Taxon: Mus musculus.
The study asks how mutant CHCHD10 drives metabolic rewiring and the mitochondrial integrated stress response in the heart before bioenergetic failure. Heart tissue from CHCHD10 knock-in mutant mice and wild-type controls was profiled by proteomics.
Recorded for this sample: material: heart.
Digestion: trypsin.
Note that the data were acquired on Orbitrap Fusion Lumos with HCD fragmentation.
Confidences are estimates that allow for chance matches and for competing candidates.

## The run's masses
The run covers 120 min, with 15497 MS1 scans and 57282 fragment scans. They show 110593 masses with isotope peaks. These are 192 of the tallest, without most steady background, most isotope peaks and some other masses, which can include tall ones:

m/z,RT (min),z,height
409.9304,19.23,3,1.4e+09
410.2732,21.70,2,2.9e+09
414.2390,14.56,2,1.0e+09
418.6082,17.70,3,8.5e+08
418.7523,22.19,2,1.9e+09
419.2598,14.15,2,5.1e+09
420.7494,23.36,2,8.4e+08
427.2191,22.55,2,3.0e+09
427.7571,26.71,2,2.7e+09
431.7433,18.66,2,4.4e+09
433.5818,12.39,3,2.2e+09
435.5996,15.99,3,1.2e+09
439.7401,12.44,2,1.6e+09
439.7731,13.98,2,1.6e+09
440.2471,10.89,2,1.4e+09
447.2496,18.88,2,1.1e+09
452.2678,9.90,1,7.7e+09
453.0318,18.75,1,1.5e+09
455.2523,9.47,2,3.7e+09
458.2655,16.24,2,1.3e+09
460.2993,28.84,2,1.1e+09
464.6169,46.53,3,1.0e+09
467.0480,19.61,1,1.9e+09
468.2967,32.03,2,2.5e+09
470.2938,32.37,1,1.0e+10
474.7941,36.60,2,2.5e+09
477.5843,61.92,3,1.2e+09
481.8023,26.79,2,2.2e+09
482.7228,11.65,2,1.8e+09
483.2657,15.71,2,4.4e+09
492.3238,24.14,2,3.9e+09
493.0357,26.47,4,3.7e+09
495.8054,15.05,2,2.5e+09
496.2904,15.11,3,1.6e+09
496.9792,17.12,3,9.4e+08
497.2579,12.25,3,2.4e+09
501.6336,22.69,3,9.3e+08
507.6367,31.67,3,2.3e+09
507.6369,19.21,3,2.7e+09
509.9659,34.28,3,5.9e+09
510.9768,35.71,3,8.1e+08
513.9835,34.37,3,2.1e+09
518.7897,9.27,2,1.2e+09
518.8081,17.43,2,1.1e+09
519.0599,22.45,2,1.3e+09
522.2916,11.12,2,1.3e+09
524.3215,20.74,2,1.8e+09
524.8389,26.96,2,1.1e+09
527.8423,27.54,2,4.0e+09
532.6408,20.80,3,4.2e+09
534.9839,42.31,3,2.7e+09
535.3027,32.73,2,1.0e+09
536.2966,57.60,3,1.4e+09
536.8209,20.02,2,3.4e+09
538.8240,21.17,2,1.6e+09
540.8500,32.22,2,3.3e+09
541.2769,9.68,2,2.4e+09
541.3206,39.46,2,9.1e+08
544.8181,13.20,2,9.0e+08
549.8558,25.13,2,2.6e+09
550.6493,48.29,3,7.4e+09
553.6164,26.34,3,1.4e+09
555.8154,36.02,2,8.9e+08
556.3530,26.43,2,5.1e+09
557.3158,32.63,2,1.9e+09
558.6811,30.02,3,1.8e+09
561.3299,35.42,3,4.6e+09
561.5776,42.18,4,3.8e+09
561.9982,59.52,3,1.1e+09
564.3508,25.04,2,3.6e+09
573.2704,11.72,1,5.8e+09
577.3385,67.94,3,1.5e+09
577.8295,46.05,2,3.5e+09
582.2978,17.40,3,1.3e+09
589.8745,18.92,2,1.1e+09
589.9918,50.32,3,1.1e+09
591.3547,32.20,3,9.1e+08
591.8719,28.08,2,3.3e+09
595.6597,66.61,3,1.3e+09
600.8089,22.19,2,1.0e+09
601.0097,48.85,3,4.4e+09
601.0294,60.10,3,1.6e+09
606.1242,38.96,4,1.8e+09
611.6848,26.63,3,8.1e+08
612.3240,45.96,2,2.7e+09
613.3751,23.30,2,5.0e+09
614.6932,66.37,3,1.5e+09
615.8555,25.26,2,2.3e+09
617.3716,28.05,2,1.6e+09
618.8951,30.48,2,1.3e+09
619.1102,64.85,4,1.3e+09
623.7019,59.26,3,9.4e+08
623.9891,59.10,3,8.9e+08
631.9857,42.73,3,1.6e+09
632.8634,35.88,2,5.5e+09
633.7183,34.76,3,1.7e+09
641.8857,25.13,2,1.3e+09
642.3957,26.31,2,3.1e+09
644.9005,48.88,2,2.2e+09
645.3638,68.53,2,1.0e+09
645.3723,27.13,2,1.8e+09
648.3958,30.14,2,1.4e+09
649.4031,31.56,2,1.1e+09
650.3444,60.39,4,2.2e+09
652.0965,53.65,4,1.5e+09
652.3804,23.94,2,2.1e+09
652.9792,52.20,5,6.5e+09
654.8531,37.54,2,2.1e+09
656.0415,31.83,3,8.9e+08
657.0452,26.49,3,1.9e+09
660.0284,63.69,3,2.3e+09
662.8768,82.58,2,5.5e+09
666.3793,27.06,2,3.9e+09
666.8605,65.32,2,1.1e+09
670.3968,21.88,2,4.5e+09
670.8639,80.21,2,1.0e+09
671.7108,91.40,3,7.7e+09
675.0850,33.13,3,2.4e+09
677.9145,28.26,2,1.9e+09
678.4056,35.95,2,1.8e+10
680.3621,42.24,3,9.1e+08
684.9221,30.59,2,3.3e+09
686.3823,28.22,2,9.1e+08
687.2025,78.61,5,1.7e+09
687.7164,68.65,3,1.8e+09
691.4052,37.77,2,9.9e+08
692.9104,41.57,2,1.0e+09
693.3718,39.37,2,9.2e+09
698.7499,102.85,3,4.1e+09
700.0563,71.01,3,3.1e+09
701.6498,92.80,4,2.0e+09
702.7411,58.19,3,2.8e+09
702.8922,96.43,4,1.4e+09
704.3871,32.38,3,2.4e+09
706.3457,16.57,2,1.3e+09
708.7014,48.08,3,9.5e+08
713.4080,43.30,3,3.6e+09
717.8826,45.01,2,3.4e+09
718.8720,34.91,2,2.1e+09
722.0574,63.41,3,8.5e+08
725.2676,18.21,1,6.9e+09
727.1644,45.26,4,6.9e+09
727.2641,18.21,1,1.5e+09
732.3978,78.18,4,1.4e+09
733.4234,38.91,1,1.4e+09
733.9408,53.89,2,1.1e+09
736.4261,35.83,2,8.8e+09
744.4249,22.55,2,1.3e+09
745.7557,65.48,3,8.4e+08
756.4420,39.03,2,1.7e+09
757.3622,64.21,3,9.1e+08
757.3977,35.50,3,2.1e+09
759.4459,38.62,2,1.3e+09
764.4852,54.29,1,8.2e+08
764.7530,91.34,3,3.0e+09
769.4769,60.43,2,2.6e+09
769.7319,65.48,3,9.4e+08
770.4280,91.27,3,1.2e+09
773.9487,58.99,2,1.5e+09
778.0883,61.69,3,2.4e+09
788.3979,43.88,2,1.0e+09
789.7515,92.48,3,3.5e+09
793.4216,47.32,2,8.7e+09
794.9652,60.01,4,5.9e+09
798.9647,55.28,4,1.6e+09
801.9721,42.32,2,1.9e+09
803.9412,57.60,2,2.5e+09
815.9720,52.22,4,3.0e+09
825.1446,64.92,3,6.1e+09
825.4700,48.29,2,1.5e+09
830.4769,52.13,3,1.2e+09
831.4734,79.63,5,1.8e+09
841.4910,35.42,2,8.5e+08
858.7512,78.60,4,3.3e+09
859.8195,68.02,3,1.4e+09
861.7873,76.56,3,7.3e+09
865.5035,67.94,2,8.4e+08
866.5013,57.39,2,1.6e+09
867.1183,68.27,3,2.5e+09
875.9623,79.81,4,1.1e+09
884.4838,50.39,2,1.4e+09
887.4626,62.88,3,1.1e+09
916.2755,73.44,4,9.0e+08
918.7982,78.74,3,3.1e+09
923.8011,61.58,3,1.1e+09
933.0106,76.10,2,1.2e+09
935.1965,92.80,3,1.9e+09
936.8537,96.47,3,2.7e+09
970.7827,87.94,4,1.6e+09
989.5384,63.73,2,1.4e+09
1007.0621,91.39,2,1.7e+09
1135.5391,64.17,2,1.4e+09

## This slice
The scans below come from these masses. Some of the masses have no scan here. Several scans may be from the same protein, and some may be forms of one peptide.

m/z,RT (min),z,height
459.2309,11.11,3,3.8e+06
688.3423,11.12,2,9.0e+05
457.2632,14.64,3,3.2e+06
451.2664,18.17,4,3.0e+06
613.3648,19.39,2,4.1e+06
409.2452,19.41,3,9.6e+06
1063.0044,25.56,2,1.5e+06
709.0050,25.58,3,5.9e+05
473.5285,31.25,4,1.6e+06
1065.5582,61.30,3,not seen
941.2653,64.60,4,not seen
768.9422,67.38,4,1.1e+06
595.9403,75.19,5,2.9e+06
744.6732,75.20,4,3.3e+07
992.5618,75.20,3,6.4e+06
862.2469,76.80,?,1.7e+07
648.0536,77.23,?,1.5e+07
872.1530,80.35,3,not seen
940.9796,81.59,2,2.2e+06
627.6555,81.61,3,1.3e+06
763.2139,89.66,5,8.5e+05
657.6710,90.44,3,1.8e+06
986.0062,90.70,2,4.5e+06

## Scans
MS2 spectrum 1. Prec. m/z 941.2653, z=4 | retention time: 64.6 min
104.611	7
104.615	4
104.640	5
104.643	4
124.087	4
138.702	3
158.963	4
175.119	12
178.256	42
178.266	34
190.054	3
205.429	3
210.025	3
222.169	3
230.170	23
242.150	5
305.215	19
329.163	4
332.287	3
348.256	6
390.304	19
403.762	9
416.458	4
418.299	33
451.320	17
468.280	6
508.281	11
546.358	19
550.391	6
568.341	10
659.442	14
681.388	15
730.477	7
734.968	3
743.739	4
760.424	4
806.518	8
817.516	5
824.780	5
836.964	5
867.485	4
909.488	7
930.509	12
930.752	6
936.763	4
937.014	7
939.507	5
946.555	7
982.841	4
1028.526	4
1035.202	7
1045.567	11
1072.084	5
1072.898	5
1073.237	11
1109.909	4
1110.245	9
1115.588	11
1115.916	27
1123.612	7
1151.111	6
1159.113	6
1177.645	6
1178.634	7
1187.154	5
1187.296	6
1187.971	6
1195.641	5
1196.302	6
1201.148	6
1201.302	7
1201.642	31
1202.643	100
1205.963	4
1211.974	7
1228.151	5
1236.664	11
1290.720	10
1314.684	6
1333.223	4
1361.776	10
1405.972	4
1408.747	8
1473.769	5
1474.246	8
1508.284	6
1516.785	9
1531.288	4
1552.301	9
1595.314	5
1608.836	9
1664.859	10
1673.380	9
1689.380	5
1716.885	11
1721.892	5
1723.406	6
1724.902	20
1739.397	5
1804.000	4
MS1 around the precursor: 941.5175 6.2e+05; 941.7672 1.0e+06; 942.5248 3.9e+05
Top candidate: (+304.21)-IQIASESSGIPERPC(+57.02)VLTGTPESIEQAK(+304.21)R (prob. 99%)
Protein: Far upstream element (FUSE) binding protein 3 (Fubp3, Q3TIX6)
Assignments:
y1 175.119
intact tag 305.215
a1 390.304
y4(2+) 403.762
b1 418.299
y5(2+) 468.280
b2 546.358
y7(2+) 568.341
b3 659.442
y9(2+) 681.388
b4 730.477
y11(2+) 760.424
y4 806.518
b5 817.516
y19(3+) 824.780
b13(2+) 836.964
y13(2+) 867.485
parent-H2O(4+) 936.763
parent-NH3(4+) 937.014
y23(3+) 939.507
b6 946.555
y26(3+) 1035.202
y16(2+) 1045.567
y27(3+) 1072.898
y27(3+) 13C 1073.237
y28(3+) 1115.588
y28(3+) 13C 1115.916
y17(2+) 1123.612
b9 1177.645
b20(2+) 1201.148
y19-NH3(2+) 1228.151
y19(2+) 1236.664
b10 1290.720
y9 1361.776
y23(2+) 1408.747
y25-NH3(2+) 1508.284
y25(2+) 1516.785
y26(2+) 1552.301
y27(2+) 1608.836

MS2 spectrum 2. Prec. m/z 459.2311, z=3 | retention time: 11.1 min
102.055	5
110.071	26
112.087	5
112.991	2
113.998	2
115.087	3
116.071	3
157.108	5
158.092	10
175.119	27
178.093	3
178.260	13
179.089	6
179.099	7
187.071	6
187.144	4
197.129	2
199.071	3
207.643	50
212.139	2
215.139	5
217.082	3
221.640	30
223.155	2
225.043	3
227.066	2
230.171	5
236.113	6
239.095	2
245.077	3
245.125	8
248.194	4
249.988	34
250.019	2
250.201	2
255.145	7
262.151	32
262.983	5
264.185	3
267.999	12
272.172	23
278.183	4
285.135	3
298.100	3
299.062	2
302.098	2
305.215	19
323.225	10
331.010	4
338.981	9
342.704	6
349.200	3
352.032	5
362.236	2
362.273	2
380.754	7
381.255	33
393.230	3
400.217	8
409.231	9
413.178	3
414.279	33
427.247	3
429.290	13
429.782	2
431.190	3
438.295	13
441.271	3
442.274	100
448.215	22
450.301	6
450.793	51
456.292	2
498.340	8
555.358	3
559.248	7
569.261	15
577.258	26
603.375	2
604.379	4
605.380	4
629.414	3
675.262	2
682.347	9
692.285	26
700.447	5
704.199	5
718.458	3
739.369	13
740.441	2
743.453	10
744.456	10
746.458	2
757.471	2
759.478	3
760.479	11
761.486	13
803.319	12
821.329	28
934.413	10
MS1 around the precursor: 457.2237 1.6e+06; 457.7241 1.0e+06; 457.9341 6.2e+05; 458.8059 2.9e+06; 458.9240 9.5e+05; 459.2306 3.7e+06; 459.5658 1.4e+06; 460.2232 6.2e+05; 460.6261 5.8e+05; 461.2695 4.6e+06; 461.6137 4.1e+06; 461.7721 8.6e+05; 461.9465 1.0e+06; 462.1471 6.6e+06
Top candidate: (+304.21)-HIEDEGESR (prob. 99%)
Protein: Acetyl-CoA carboxylase 2 (Acacb, E9Q4Z2)
Assignments:
imm(E) 102.055
imm(H) 110.071
imm(R-NH3) 112.087
y1-H2O 157.108
y1-NH3 158.092
y1 175.119
int. EG 187.071
int. ES-H2O 199.071
int. ES 217.082
b1(2+) 221.640
int. ED-H2O 227.066
int. ED 245.077
y2-NH3 245.125
y2 262.151
b2(2+) 278.183
int. DEG 302.098
intact tag 305.215
b3(2+) 342.704
b4(2+) 400.217
a1 414.279
y4-NH3 431.190
b1 442.274
y4 448.215
b2 555.358
y5-H2O 559.248
y5 577.258
y6-NH3 675.262
y6 692.285
y7-H2O 803.319
y7 821.329
y8 934.413

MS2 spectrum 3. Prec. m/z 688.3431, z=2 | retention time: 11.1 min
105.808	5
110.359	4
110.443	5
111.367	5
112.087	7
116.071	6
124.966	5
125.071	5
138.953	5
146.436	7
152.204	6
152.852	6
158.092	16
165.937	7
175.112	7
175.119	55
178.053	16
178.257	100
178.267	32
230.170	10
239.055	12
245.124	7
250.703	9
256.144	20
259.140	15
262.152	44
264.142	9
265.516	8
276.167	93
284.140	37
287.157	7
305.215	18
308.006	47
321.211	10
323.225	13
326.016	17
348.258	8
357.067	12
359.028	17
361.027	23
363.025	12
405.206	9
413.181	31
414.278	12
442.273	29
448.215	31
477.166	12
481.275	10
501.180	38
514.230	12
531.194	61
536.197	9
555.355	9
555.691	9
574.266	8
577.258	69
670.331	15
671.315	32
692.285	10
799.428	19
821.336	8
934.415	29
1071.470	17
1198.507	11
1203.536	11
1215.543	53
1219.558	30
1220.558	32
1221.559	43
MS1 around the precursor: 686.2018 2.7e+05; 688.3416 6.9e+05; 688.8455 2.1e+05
The same neutral mass as scan 2, at another charge and at about the same time. The peaks in common include that scan's b2, y1, y2, y4, y5, y6, y7 and y8.
Top candidate: (+304.21)-HIEDEGESR (prob. 99%)
Protein: Acetyl-CoA carboxylase 2 (Acacb, E9Q4Z2)
Assignments:
imm(R-NH3) 112.087
y1-NH3 158.092
y1 175.119
y2-NH3 245.124
y2 262.152
intact tag 305.215
a1 414.278
b1 442.273
y4 448.215
b2 555.355
y5 577.258
y6 692.285
b4 799.428
y7 821.336
y8 934.415

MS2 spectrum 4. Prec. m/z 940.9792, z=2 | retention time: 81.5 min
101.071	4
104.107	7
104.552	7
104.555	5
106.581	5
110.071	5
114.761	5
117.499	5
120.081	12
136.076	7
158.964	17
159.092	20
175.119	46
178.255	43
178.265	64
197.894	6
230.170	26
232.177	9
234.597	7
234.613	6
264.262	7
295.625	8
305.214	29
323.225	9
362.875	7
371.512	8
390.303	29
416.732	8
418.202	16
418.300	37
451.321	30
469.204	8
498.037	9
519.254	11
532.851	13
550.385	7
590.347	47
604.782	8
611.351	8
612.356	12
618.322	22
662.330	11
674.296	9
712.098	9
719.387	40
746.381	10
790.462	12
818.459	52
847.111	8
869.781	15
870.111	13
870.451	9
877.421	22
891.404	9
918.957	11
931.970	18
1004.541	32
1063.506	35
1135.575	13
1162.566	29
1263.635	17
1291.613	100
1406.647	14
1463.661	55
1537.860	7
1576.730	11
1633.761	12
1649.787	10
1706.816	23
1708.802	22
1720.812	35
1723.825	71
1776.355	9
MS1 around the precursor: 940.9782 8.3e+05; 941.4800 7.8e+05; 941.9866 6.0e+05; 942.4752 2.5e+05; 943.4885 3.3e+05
Top candidate: (+304.21)-LGDEVWMQVTGGER (prob. 99%)
Protein: Complement C1q and tumor necrosis factor-related protein 9 (C1qtnf9, Q4ZJN1)
Assignments:
imm(Q) 101.071
imm(W) 159.092
y1 175.119
intact tag 305.214
a1 390.303
y4 418.202
b1 418.300
y5 519.254
b3 590.347
y6 618.322
b4 719.387
y7 746.381
a5 790.462
b5 818.459
y8 877.421
parent-H2O(2+) 931.970
b6 1004.541
y9 1063.506
b7 1135.575
y10 1162.566
b8 1263.635
y11 1291.613
y12 1406.647
y13 1463.661

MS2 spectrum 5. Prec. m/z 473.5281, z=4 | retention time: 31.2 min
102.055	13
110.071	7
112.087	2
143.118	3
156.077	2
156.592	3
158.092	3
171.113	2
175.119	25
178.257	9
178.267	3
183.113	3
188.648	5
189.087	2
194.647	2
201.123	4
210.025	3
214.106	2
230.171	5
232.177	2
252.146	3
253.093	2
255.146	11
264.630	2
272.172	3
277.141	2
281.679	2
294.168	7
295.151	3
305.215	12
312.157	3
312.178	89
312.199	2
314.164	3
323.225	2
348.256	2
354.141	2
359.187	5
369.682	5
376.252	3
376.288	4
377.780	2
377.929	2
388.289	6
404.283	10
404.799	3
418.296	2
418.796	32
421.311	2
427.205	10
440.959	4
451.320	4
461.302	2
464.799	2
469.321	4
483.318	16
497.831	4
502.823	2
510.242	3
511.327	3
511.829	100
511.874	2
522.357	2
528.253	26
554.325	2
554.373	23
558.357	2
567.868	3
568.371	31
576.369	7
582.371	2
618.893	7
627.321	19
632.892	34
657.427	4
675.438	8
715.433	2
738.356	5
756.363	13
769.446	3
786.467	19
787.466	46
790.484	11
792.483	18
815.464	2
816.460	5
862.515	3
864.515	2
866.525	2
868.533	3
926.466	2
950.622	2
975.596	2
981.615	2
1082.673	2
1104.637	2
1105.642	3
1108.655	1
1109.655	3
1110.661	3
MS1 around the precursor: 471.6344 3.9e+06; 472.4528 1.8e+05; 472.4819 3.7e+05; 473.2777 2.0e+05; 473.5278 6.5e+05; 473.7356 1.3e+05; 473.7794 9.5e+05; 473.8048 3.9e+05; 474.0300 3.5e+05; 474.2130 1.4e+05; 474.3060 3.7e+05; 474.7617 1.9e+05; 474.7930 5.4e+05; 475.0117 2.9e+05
Top candidate: (+304.21)-VK(+304.21)EGLEVTDHR (prob. 99%)
Protein: Acetyl-CoA carboxylase 2 (Acacb, E9Q4Z2)
Assignments:
imm(E) 102.055
imm(H) 110.071
imm(R-NH3) 112.087
int. GL-CO 143.118
y2(2+) 156.592
y1-NH3 158.092
int. GL 171.113
y1 175.119
int. VT-H2O 183.113
int. VT 201.123
y3(2+) 214.106
int. DH 253.093
y4(2+) 264.630
y2-H2O 294.168
y2-NH3 295.151
intact tag 305.215
y2 312.178
y5(2+) 314.164
int. TDH 354.141
y6-H2O(2+) 369.682
a1 376.288
b1 404.283
b2(2+) 418.796
y3 427.205
b3(2+) 483.318
b4-H2O(2+) 502.823
y4-H2O 510.242
b4(2+) 511.829
y4 528.253
b5(2+) 568.371
y5 627.321
b6(2+) 632.892
y6-H2O 738.356
y6 756.363
y8 926.466

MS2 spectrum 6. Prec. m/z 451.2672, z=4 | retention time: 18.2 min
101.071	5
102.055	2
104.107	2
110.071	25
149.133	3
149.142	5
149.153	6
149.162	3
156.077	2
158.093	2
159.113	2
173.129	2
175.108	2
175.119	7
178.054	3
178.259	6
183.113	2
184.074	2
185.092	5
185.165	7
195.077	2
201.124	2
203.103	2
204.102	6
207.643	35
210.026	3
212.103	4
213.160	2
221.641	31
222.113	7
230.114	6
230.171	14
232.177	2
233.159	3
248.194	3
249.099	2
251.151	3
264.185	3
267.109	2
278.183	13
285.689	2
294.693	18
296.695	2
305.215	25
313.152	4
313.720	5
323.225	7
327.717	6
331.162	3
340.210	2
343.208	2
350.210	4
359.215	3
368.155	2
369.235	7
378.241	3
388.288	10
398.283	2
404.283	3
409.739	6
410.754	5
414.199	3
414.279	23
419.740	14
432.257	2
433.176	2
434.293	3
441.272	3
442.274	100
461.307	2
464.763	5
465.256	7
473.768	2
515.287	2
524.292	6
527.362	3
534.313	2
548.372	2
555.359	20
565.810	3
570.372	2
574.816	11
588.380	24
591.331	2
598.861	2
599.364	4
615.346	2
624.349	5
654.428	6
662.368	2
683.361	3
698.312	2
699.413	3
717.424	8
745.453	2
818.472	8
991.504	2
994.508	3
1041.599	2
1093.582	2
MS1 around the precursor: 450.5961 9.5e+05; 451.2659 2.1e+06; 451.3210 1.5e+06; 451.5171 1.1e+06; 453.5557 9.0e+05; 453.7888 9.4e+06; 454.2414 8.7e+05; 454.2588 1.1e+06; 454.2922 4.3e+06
Top candidate: (+304.21)-HLVTTQTEHK(+304.21) (prob. 99%)
Protein: Cysteine desulfurase (Nfs1, Q9Z1J3)
Assignments:
imm(Q) 101.071
imm(E) 102.055
imm(H) 110.071
int. VT-CO 173.129
int. TT-CO 175.108
int. VT-H2O 183.113
int. TT-H2O 185.092
int. LV-CO 185.165
int. VT 201.124
int. TT 203.103
int. TQ-H2O 212.103
int. LV 213.160
b1(2+) 221.641
int. TQ 230.114
int. EH-H2O 249.099
int. EH 267.109
b2(2+) 278.183
y2(2+) 294.693
intact tag 305.215
int. TTQ-H2O 313.152
b3(2+) 327.717
int. TTQ 331.162
y3-H2O(2+) 350.210
y3(2+) 359.215
int. TEH 368.155
b4-H2O(2+) 369.235
b4(2+) 378.241
y4(2+) 409.739
a1 414.279
y1-NH3 434.293
b1 442.274
y5-H2O(2+) 464.763
y5-NH3(2+) 465.256
y5(2+) 473.768
y6-H2O(2+) 515.287
y6(2+) 524.292
a2 527.362
b7-H2O(2+) 534.313
b2 555.359
y7-H2O(2+) 565.810
y2-H2O 570.372
y7(2+) 574.816
y2 588.380
y8-H2O(2+) 615.346
y8(2+) 624.349
b3 654.428
y3-H2O 699.413
y3 717.424
y4 818.472

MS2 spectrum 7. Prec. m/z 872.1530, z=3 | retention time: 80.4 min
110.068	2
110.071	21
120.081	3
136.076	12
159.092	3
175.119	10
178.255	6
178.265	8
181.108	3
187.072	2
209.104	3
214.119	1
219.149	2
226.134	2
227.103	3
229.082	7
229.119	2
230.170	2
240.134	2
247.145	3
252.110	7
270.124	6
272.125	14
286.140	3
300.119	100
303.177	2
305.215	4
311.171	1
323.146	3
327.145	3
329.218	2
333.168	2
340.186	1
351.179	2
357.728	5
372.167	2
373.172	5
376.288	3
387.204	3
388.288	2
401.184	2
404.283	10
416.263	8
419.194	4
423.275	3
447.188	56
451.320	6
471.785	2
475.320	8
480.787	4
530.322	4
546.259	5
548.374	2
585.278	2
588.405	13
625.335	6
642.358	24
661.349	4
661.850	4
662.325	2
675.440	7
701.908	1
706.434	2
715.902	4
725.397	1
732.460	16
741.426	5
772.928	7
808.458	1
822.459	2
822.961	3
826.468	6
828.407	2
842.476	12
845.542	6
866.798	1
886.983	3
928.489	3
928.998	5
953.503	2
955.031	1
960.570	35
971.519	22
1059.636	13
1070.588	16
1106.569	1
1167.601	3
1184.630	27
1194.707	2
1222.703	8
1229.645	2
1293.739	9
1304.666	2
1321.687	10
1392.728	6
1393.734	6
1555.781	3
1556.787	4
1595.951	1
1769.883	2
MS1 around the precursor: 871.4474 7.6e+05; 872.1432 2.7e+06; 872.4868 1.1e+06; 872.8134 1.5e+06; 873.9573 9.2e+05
Top candidate: (+304.21)-VALSGLDVYAHNVETVPELQR (prob. 90%)
Protein: Lipoyl synthase, mitochondrial (Lias, Q99M04)
Assignments:
imm(H) 110.071
imm(Y) 136.076
y1 175.119
int. AH-CO 181.108
int. AH 209.104
int. NV 214.119
int. PE 227.103
int. LD 229.119
int. HN 252.110
int. GLD 286.140
y2 303.177
intact tag 305.215
int. AHN 323.146
int. PEL 340.186
int. HNV 351.179
int. YAH 372.167
int. SGLD 373.172
a1 376.288
b1 404.283
y3 416.263
b2 475.320
b3 588.405
y5-NH3 625.335
y5 642.358
y11(2+) 661.349
y11(2+) 13C 661.850
b4 675.440
b11(2+) 715.902
b5 732.460
y6 741.426
b12(2+) 772.928
b13(2+) 822.459
b13(2+) 13C 822.961
y7 842.476
b6 845.542
b14(2+) 886.983
b15-NH3(2+) 928.998
y8-H2O 953.503
b7 960.570
y8 971.519
b8 1059.636
y9 1070.588
y10-NH3 1167.601
y10 1184.630
a9 1194.707
b9 1222.703
b10 1293.739
y11-NH3 1304.666
y11 1321.687
y12 1392.728
y12 13C 1393.734
y13 1555.781
y13 13C 1556.787
y15 1769.883

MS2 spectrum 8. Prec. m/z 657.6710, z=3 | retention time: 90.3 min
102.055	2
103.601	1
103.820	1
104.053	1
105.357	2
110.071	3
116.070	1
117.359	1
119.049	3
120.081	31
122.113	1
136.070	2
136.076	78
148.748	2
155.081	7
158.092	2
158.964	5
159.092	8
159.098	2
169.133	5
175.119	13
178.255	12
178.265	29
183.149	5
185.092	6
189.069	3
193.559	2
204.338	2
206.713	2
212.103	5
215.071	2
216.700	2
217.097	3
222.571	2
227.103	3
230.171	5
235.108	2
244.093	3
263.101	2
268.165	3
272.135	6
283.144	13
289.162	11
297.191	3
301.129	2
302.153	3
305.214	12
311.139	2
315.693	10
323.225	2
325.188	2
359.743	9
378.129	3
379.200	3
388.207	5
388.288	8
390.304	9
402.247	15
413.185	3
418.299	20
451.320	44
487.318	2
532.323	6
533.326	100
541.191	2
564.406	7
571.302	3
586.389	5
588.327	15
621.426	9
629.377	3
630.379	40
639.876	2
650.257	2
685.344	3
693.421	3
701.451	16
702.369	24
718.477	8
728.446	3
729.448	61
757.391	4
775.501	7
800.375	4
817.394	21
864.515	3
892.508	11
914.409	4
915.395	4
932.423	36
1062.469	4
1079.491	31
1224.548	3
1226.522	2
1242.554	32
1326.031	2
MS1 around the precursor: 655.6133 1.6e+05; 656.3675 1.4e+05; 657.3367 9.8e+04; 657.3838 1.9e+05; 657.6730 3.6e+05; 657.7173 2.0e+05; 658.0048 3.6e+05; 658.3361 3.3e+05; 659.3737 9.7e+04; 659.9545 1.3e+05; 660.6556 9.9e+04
Top candidate: (+304.21)-IDPVYFDDNWLNR (prob. 99%)
Protein: Protein Hook homolog 3 (Hook3, Q8BUK6)
Assignments:
imm(F) 120.081
imm(Y) 136.076
y1-NH3 158.092
imm(W) 159.092
y1 175.119
int. FD-CO 235.108
int. FD 263.101
y2-NH3 272.135
int. YF-CO 283.144
y2 289.162
int. NW 301.129
intact tag 305.214
int. YF 311.139
int. FDD 378.129
a1 390.304
y3 402.247
b1 418.299
b2 533.326
int. YFDD 541.191
y4-NH3 571.302
y4 588.327
b3 630.379
y5-NH3 685.344
a4 701.451
y5 702.369
b4 729.448
y6-NH3 800.375
y6 817.394
a5 864.515
b5 892.508
y7-H2O 914.409
y7-NH3 915.395
y7 932.423
y8-NH3 1062.469
y8 1079.491
y9-H2O 1224.548
y9 1242.554

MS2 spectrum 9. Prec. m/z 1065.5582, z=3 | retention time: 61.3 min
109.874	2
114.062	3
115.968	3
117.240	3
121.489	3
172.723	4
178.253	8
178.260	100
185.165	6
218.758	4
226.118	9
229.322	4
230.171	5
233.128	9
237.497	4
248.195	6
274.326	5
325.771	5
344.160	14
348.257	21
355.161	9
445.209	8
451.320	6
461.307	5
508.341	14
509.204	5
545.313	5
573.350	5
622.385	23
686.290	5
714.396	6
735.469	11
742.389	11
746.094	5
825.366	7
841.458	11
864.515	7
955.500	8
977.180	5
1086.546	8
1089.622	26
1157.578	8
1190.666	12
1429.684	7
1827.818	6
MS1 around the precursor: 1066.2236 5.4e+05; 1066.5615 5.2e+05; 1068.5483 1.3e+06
Top candidate: IVQTYHVNMAGTNPYTTITPQEINGK(+304.21) (prob. 99%)
Protein: Alpha-actinin-1 (Actn1, Q7TPR4)
Assignments:
a2 185.165
int. PQE 355.161
y1 451.320
y2 508.341
y7(2+) 545.313
y3 622.385
a6 714.396
y4 735.469
b6 742.389
b7 841.458
y5 864.515
b8 955.500
b9 1086.546
y7 1089.622
b10 1157.578
y8 1190.666
b13 1429.684

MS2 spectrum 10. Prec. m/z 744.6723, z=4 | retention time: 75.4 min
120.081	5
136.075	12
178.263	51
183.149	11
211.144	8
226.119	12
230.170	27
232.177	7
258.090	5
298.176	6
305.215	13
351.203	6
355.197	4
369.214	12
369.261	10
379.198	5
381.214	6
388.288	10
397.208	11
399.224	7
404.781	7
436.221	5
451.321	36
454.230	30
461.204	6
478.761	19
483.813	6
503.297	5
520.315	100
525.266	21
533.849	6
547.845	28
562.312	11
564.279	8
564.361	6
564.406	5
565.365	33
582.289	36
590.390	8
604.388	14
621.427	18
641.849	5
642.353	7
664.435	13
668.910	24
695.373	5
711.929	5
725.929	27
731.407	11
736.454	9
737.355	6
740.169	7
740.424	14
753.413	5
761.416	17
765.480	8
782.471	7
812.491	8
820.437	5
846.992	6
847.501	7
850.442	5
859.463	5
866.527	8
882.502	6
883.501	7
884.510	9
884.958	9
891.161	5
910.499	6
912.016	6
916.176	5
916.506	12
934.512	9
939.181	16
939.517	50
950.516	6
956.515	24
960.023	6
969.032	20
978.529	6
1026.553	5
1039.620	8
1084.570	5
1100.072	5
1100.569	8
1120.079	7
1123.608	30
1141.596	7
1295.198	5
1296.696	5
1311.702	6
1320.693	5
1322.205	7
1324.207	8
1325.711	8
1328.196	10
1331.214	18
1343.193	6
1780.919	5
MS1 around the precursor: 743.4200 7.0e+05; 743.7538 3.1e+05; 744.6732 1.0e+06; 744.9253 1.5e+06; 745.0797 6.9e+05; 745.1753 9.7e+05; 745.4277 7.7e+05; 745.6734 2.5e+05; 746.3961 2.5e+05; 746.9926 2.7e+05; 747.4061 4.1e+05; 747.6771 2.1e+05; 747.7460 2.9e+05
Top candidate: (+304.21)-K(+304.21)AGTQIENIEEDFRDGLK(+304.21) (prob. 99%)
Protein: Alpha-actinin-1 (Actn1, Q7TPR4)
Assignments:
imm(F) 120.081
intact tag 305.215
b1(2+) 369.261
b2(2+) 404.781
y1 451.321
b4(2+) 483.813
y6(2+) 520.315
b5(2+) 547.845
y2 564.406
b6(2+) 604.388
y3 621.427
y8(2+) 642.353
b7(2+) 668.910
b8(2+) 725.929
y4 736.454
parent-H2O(4+) 740.169
parent-NH3(4+) 740.424
b9(2+) 782.471
y11(2+) 820.437
b10(2+) 846.992
b10(2+) 13C 847.501
y12(2+) 884.958
b12-H2O(2+) 960.023
b12(2+) 969.032
y6 1039.620
y16(2+) 1084.570
y17(2+) 1120.079

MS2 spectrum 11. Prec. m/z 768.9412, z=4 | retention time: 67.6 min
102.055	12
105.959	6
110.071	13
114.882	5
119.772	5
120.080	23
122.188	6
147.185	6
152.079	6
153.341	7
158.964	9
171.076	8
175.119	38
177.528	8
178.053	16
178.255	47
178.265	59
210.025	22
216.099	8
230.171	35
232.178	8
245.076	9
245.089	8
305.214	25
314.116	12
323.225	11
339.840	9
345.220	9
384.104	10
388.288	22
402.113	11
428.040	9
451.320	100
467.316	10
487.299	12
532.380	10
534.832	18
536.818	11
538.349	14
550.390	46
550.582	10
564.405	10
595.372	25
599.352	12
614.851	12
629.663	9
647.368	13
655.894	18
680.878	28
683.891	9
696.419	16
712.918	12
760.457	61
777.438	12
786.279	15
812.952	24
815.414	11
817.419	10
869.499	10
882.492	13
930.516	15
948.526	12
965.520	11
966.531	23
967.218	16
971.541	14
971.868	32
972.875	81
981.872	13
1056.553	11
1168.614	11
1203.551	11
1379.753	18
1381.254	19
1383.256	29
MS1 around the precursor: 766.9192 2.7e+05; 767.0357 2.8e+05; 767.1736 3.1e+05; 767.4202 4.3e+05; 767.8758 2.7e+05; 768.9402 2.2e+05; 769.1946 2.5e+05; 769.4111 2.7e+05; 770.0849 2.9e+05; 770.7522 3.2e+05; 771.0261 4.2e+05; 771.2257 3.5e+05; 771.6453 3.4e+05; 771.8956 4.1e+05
Top candidate: (+304.21)-K(+304.21)TTEELNEALSAK(+304.21)EEIAQR (prob. 99%)
Protein: Protein Hook homolog 3 (Hook3, Q8BUK6)
Assignments:
imm(E) 102.055
y1 175.119
intact tag 305.214
y4 487.299
b4(2+) 534.832
b5(2+) 599.352
b6(2+) 655.894
b7(2+) 712.918
b8(2+) 777.438
b9(2+) 812.952
b10(2+) 869.499
b12(2+) 948.526
y18(2+) 1168.614

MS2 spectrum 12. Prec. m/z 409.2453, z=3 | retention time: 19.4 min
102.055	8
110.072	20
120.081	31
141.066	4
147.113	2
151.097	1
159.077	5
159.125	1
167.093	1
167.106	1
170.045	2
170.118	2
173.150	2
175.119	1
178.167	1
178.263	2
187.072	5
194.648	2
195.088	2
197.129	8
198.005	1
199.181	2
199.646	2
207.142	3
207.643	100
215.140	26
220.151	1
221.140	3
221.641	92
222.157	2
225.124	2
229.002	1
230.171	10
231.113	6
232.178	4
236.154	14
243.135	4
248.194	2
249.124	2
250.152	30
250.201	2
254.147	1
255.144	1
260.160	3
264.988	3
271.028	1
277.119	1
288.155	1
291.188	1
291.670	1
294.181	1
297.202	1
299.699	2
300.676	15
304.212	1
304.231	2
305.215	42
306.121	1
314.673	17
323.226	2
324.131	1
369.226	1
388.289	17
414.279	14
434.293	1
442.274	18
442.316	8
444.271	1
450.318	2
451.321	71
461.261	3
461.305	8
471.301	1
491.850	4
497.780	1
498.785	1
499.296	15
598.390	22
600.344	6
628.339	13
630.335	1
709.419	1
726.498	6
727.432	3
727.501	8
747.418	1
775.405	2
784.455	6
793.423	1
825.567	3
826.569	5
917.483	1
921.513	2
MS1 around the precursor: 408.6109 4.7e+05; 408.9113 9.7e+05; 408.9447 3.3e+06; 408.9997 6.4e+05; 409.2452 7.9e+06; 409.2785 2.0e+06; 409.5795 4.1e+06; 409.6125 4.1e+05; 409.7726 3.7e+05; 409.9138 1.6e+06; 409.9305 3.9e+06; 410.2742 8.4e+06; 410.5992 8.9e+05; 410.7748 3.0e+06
Top candidate: (+42.01)-MLVLEFK(+304.21) (prob. 95%)
Protein: Uncharacterized protein (Herc6, Q9D9A3)
Assignments:
imm(E) 102.055
imm(F) 120.081
y2-NH3(2+) 291.188
y2(2+) 299.699
intact tag 305.215
y1-NH3 434.293
y1 451.321
a4 471.301
b4 499.296
y2 598.390
a5 600.344
b5 628.339
y3-H2O 709.419
y3 727.432
a6 747.418
b6 775.405

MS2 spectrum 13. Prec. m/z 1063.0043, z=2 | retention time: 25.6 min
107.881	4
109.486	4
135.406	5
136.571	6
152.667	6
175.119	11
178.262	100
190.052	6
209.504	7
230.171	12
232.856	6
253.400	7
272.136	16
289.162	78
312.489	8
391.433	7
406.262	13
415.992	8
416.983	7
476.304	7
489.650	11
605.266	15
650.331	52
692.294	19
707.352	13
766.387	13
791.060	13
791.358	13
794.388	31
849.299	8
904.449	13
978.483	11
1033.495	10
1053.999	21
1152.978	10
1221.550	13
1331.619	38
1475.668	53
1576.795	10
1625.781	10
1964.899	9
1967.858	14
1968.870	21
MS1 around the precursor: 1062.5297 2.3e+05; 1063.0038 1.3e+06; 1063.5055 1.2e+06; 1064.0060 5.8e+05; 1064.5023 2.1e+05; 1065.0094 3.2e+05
Top candidate: (+304.21)-TEDGSPSNELVSGGSDNR (prob. 99%)
Protein: Elongator complex protein 2 (Elp2, Q91WG4)
Assignments:
y1 175.119
y2-NH3 272.136
y2 289.162
b1 406.262
y6 605.266
b3 650.331
y7 692.294
b4 707.352
a5 766.387
y8 791.358
b5 794.388
y9 904.449
b7 978.483
y10 1033.495
parent-H2O(2+) 1053.999
b9 1221.550
y13 1331.619
y15 1475.668

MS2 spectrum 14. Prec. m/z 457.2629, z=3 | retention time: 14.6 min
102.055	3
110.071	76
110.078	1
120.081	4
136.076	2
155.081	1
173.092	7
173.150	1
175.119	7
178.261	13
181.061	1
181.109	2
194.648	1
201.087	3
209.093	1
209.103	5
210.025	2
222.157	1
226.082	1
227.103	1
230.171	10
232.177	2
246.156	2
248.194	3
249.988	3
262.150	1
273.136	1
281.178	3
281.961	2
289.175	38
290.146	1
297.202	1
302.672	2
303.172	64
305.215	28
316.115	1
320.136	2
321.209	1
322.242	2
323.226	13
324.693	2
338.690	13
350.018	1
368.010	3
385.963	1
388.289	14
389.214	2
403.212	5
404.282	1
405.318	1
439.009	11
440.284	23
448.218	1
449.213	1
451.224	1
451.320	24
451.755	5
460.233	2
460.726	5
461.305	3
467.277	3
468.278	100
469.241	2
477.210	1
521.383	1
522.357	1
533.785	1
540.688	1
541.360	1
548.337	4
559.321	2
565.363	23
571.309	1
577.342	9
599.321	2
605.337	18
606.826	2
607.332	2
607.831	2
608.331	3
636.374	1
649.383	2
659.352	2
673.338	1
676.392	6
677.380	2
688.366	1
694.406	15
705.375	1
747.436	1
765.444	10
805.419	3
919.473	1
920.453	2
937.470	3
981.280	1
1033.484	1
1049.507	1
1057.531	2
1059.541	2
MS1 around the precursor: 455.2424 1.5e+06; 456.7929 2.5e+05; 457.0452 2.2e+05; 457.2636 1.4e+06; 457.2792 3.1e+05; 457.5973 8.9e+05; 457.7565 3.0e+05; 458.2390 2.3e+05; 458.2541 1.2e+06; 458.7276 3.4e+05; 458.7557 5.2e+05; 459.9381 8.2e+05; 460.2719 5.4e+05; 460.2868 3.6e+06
Top candidate: (+304.21)-YHAEGGK(+304.21) (prob. 95%)
Protein: Epidermal growth factor receptor (Egfr, Q01279)
Assignments:
imm(E) 102.055
imm(H) 110.071
imm(Y) 136.076
int. AE-CO 173.092
int. HA-CO 181.109
int. AE 201.087
int. HA 209.103
b2(2+) 303.172
intact tag 305.215
b3(2+) 338.690
b4(2+) 403.212
a1 440.284
b6-H2O(2+) 451.224
y1 451.320
y6(2+) 451.755
b6(2+) 460.233
b1 468.278
y3-NH3 548.337
y3 565.363
a2 577.342
b2 605.337
y4-H2O 676.392
y4-NH3 677.380
y4 694.406
y5-H2O 747.436
y5 765.444
b4 805.419

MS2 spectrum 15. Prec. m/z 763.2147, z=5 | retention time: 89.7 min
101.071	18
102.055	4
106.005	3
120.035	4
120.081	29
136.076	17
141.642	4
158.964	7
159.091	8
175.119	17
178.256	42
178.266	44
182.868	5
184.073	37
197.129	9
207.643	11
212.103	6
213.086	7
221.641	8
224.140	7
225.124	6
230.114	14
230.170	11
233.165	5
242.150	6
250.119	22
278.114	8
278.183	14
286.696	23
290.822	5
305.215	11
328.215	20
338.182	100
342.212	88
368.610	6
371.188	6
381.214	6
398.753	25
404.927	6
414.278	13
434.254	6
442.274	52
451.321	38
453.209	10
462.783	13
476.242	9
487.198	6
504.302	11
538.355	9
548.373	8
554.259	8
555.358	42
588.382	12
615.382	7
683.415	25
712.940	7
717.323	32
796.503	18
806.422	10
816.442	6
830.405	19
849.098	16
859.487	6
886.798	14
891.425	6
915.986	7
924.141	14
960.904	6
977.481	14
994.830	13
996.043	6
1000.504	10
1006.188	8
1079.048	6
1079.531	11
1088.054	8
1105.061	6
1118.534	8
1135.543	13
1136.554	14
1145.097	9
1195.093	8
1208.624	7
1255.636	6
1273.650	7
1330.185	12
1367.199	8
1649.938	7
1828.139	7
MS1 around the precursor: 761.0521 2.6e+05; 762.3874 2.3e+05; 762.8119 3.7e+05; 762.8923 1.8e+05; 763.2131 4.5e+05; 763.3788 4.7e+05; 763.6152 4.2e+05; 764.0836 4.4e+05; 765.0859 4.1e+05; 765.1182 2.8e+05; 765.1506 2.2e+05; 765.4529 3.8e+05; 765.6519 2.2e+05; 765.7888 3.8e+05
Top candidate: (+304.21)-HLQLQTQLEQLQEETFRLEAAK(+304.21)DDYR via the M+1 peak (prob. 90%)
Protein: Protein Hook homolog 3 (Hook3, Q8BUK6)
Assignments:
imm(Q) 101.071
imm(E) 102.055
imm(F) 120.081
imm(Y) 136.076
y1 175.119
int. QT-H2O 212.103
b1(2+) 221.641
int. QT 230.114
int. LQ 242.150
b2(2+) 278.183
intact tag 305.215
y2 338.182
b3(2+) 342.212
b4(2+) 398.753
a1 414.278
b1 442.274
y3 453.209
b5(2+) 462.783
b6-H2O(2+) 504.302
b2 555.358
b3 683.415
b4 796.503
y18(3+) 849.098
y19(3+) 886.798
y15-H2O(2+) 1079.048
y15(2+) 1088.054
y17(2+) 1208.624

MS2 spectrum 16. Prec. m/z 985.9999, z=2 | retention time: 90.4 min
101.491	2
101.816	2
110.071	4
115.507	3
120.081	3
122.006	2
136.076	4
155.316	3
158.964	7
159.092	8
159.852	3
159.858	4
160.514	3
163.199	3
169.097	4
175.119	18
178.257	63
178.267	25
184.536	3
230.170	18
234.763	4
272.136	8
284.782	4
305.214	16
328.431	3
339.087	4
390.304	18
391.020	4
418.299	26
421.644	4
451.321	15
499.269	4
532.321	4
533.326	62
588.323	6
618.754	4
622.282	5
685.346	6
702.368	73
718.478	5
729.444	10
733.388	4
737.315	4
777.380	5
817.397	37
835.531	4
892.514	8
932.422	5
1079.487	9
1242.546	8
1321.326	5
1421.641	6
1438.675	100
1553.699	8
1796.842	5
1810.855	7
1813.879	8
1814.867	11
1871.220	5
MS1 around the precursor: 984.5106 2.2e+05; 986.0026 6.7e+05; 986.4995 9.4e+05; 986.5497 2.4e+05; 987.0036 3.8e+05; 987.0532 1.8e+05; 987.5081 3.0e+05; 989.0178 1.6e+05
Same neutral mass as scan 8, at another charge and at about the same time. Recurring here: scan 8's b5, y1, y4, y5, y6, y7, y8 and y9.
Top candidate: (+304.21)-IDPVYFDDNWLNR (prob. 99%)
Protein: Protein Hook homolog 3 (Hook3, Q8BUK6)
Assignments:
imm(F) 120.081
imm(Y) 136.076
imm(W) 159.092
y1 175.119
y2-NH3 272.136
intact tag 305.214
a1 390.304
b1 418.299
b2 533.326
y4 588.323
y5-NH3 685.346
y5 702.368
b4 729.444
int. PVYFDD 737.315
y6 817.397
b5 892.514
y7 932.422
y8 1079.487
y9 1242.546
y11-NH3 1421.641
y11 1438.675
y12 1553.699

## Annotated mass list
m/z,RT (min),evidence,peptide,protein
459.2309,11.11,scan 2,(+304.21)-HIEDEGESR,Acacb
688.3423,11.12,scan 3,(+304.21)-HIEDEGESR,Acacb
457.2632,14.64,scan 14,(+304.21)-YHAEGGK(+304.21),Egfr
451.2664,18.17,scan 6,(+304.21)-HLVTTQTEHK(+304.21),Nfs1
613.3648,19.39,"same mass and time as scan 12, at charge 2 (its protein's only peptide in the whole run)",(+42.01)-MLVLEFK(+304.21),Herc6 (rests on one peptide)
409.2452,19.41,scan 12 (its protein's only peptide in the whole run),(+42.01)-MLVLEFK(+304.21),Herc6 (rests on one peptide)
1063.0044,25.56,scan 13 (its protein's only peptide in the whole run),(+304.21)-TEDGSPSNELVSGGSDNR,Elp2 (rests on one peptide)
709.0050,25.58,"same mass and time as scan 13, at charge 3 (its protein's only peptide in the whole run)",(+304.21)-TEDGSPSNELVSGGSDNR,Elp2 (rests on one peptide)
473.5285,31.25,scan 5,(+304.21)-VK(+304.21)EGLEVTDHR,Acacb
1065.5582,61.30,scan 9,IVQTYHVNMAGTNPYTTITPQEINGK(+304.21),Actn1
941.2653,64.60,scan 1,(+304.21)-IQIASESSGIPERPC(+57.02)VLTGTPESIEQAK(+304.21)R,Fubp3
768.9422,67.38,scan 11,(+304.21)-K(+304.21)TTEELNEALSAK(+304.21)EEIAQR,Hook3
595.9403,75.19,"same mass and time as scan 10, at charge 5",(+304.21)-K(+304.21)AGTQIENIEEDFRDGLK(+304.21),Actn1
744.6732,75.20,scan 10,(+304.21)-K(+304.21)AGTQIENIEEDFRDGLK(+304.21),Actn1
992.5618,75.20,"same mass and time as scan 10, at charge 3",(+304.21)-K(+304.21)AGTQIENIEEDFRDGLK(+304.21),Actn1
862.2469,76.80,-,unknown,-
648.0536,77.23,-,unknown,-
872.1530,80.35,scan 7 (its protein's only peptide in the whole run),(+304.21)-VALSGLDVYAHNVETVPELQR,Lias (rests on one peptide)
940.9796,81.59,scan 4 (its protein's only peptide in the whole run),(+304.21)-LGDEVWMQVTGGER,C1qtnf9 (rests on one peptide)
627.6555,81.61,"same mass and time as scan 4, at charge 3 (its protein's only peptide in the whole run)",(+304.21)-LGDEVWMQVTGGER,C1qtnf9 (rests on one peptide)
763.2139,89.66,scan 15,(+304.21)-HLQLQTQLEQLQEETFRLEAAK(+304.21)DDYR via the M+1 peak,Hook3
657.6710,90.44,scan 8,(+304.21)-IDPVYFDDNWLNR,Hook3
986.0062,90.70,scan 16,(+304.21)-IDPVYFDDNWLNR,Hook3

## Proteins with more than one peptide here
- Scans 2, 3 and 5: 2 peptides of Acetyl-CoA carboxylase 2 (Acacb, E9Q4Z2). These scans cover residues 1519-1529 and 1872-1880 of its 2448 residues.
- Scans 8, 11, 15 and 16: 3 peptides of Protein Hook homolog 3 (Hook3, Q8BUK6). These scans cover residues 48-60, 180-198 and 244-269 of its 718 residues.
- Scans 9 and 10: 2 peptides of Alpha-actinin-1 (Actn1, Q7TPR4). These scans cover residues 47-64 and 578-603 of its 892 residues.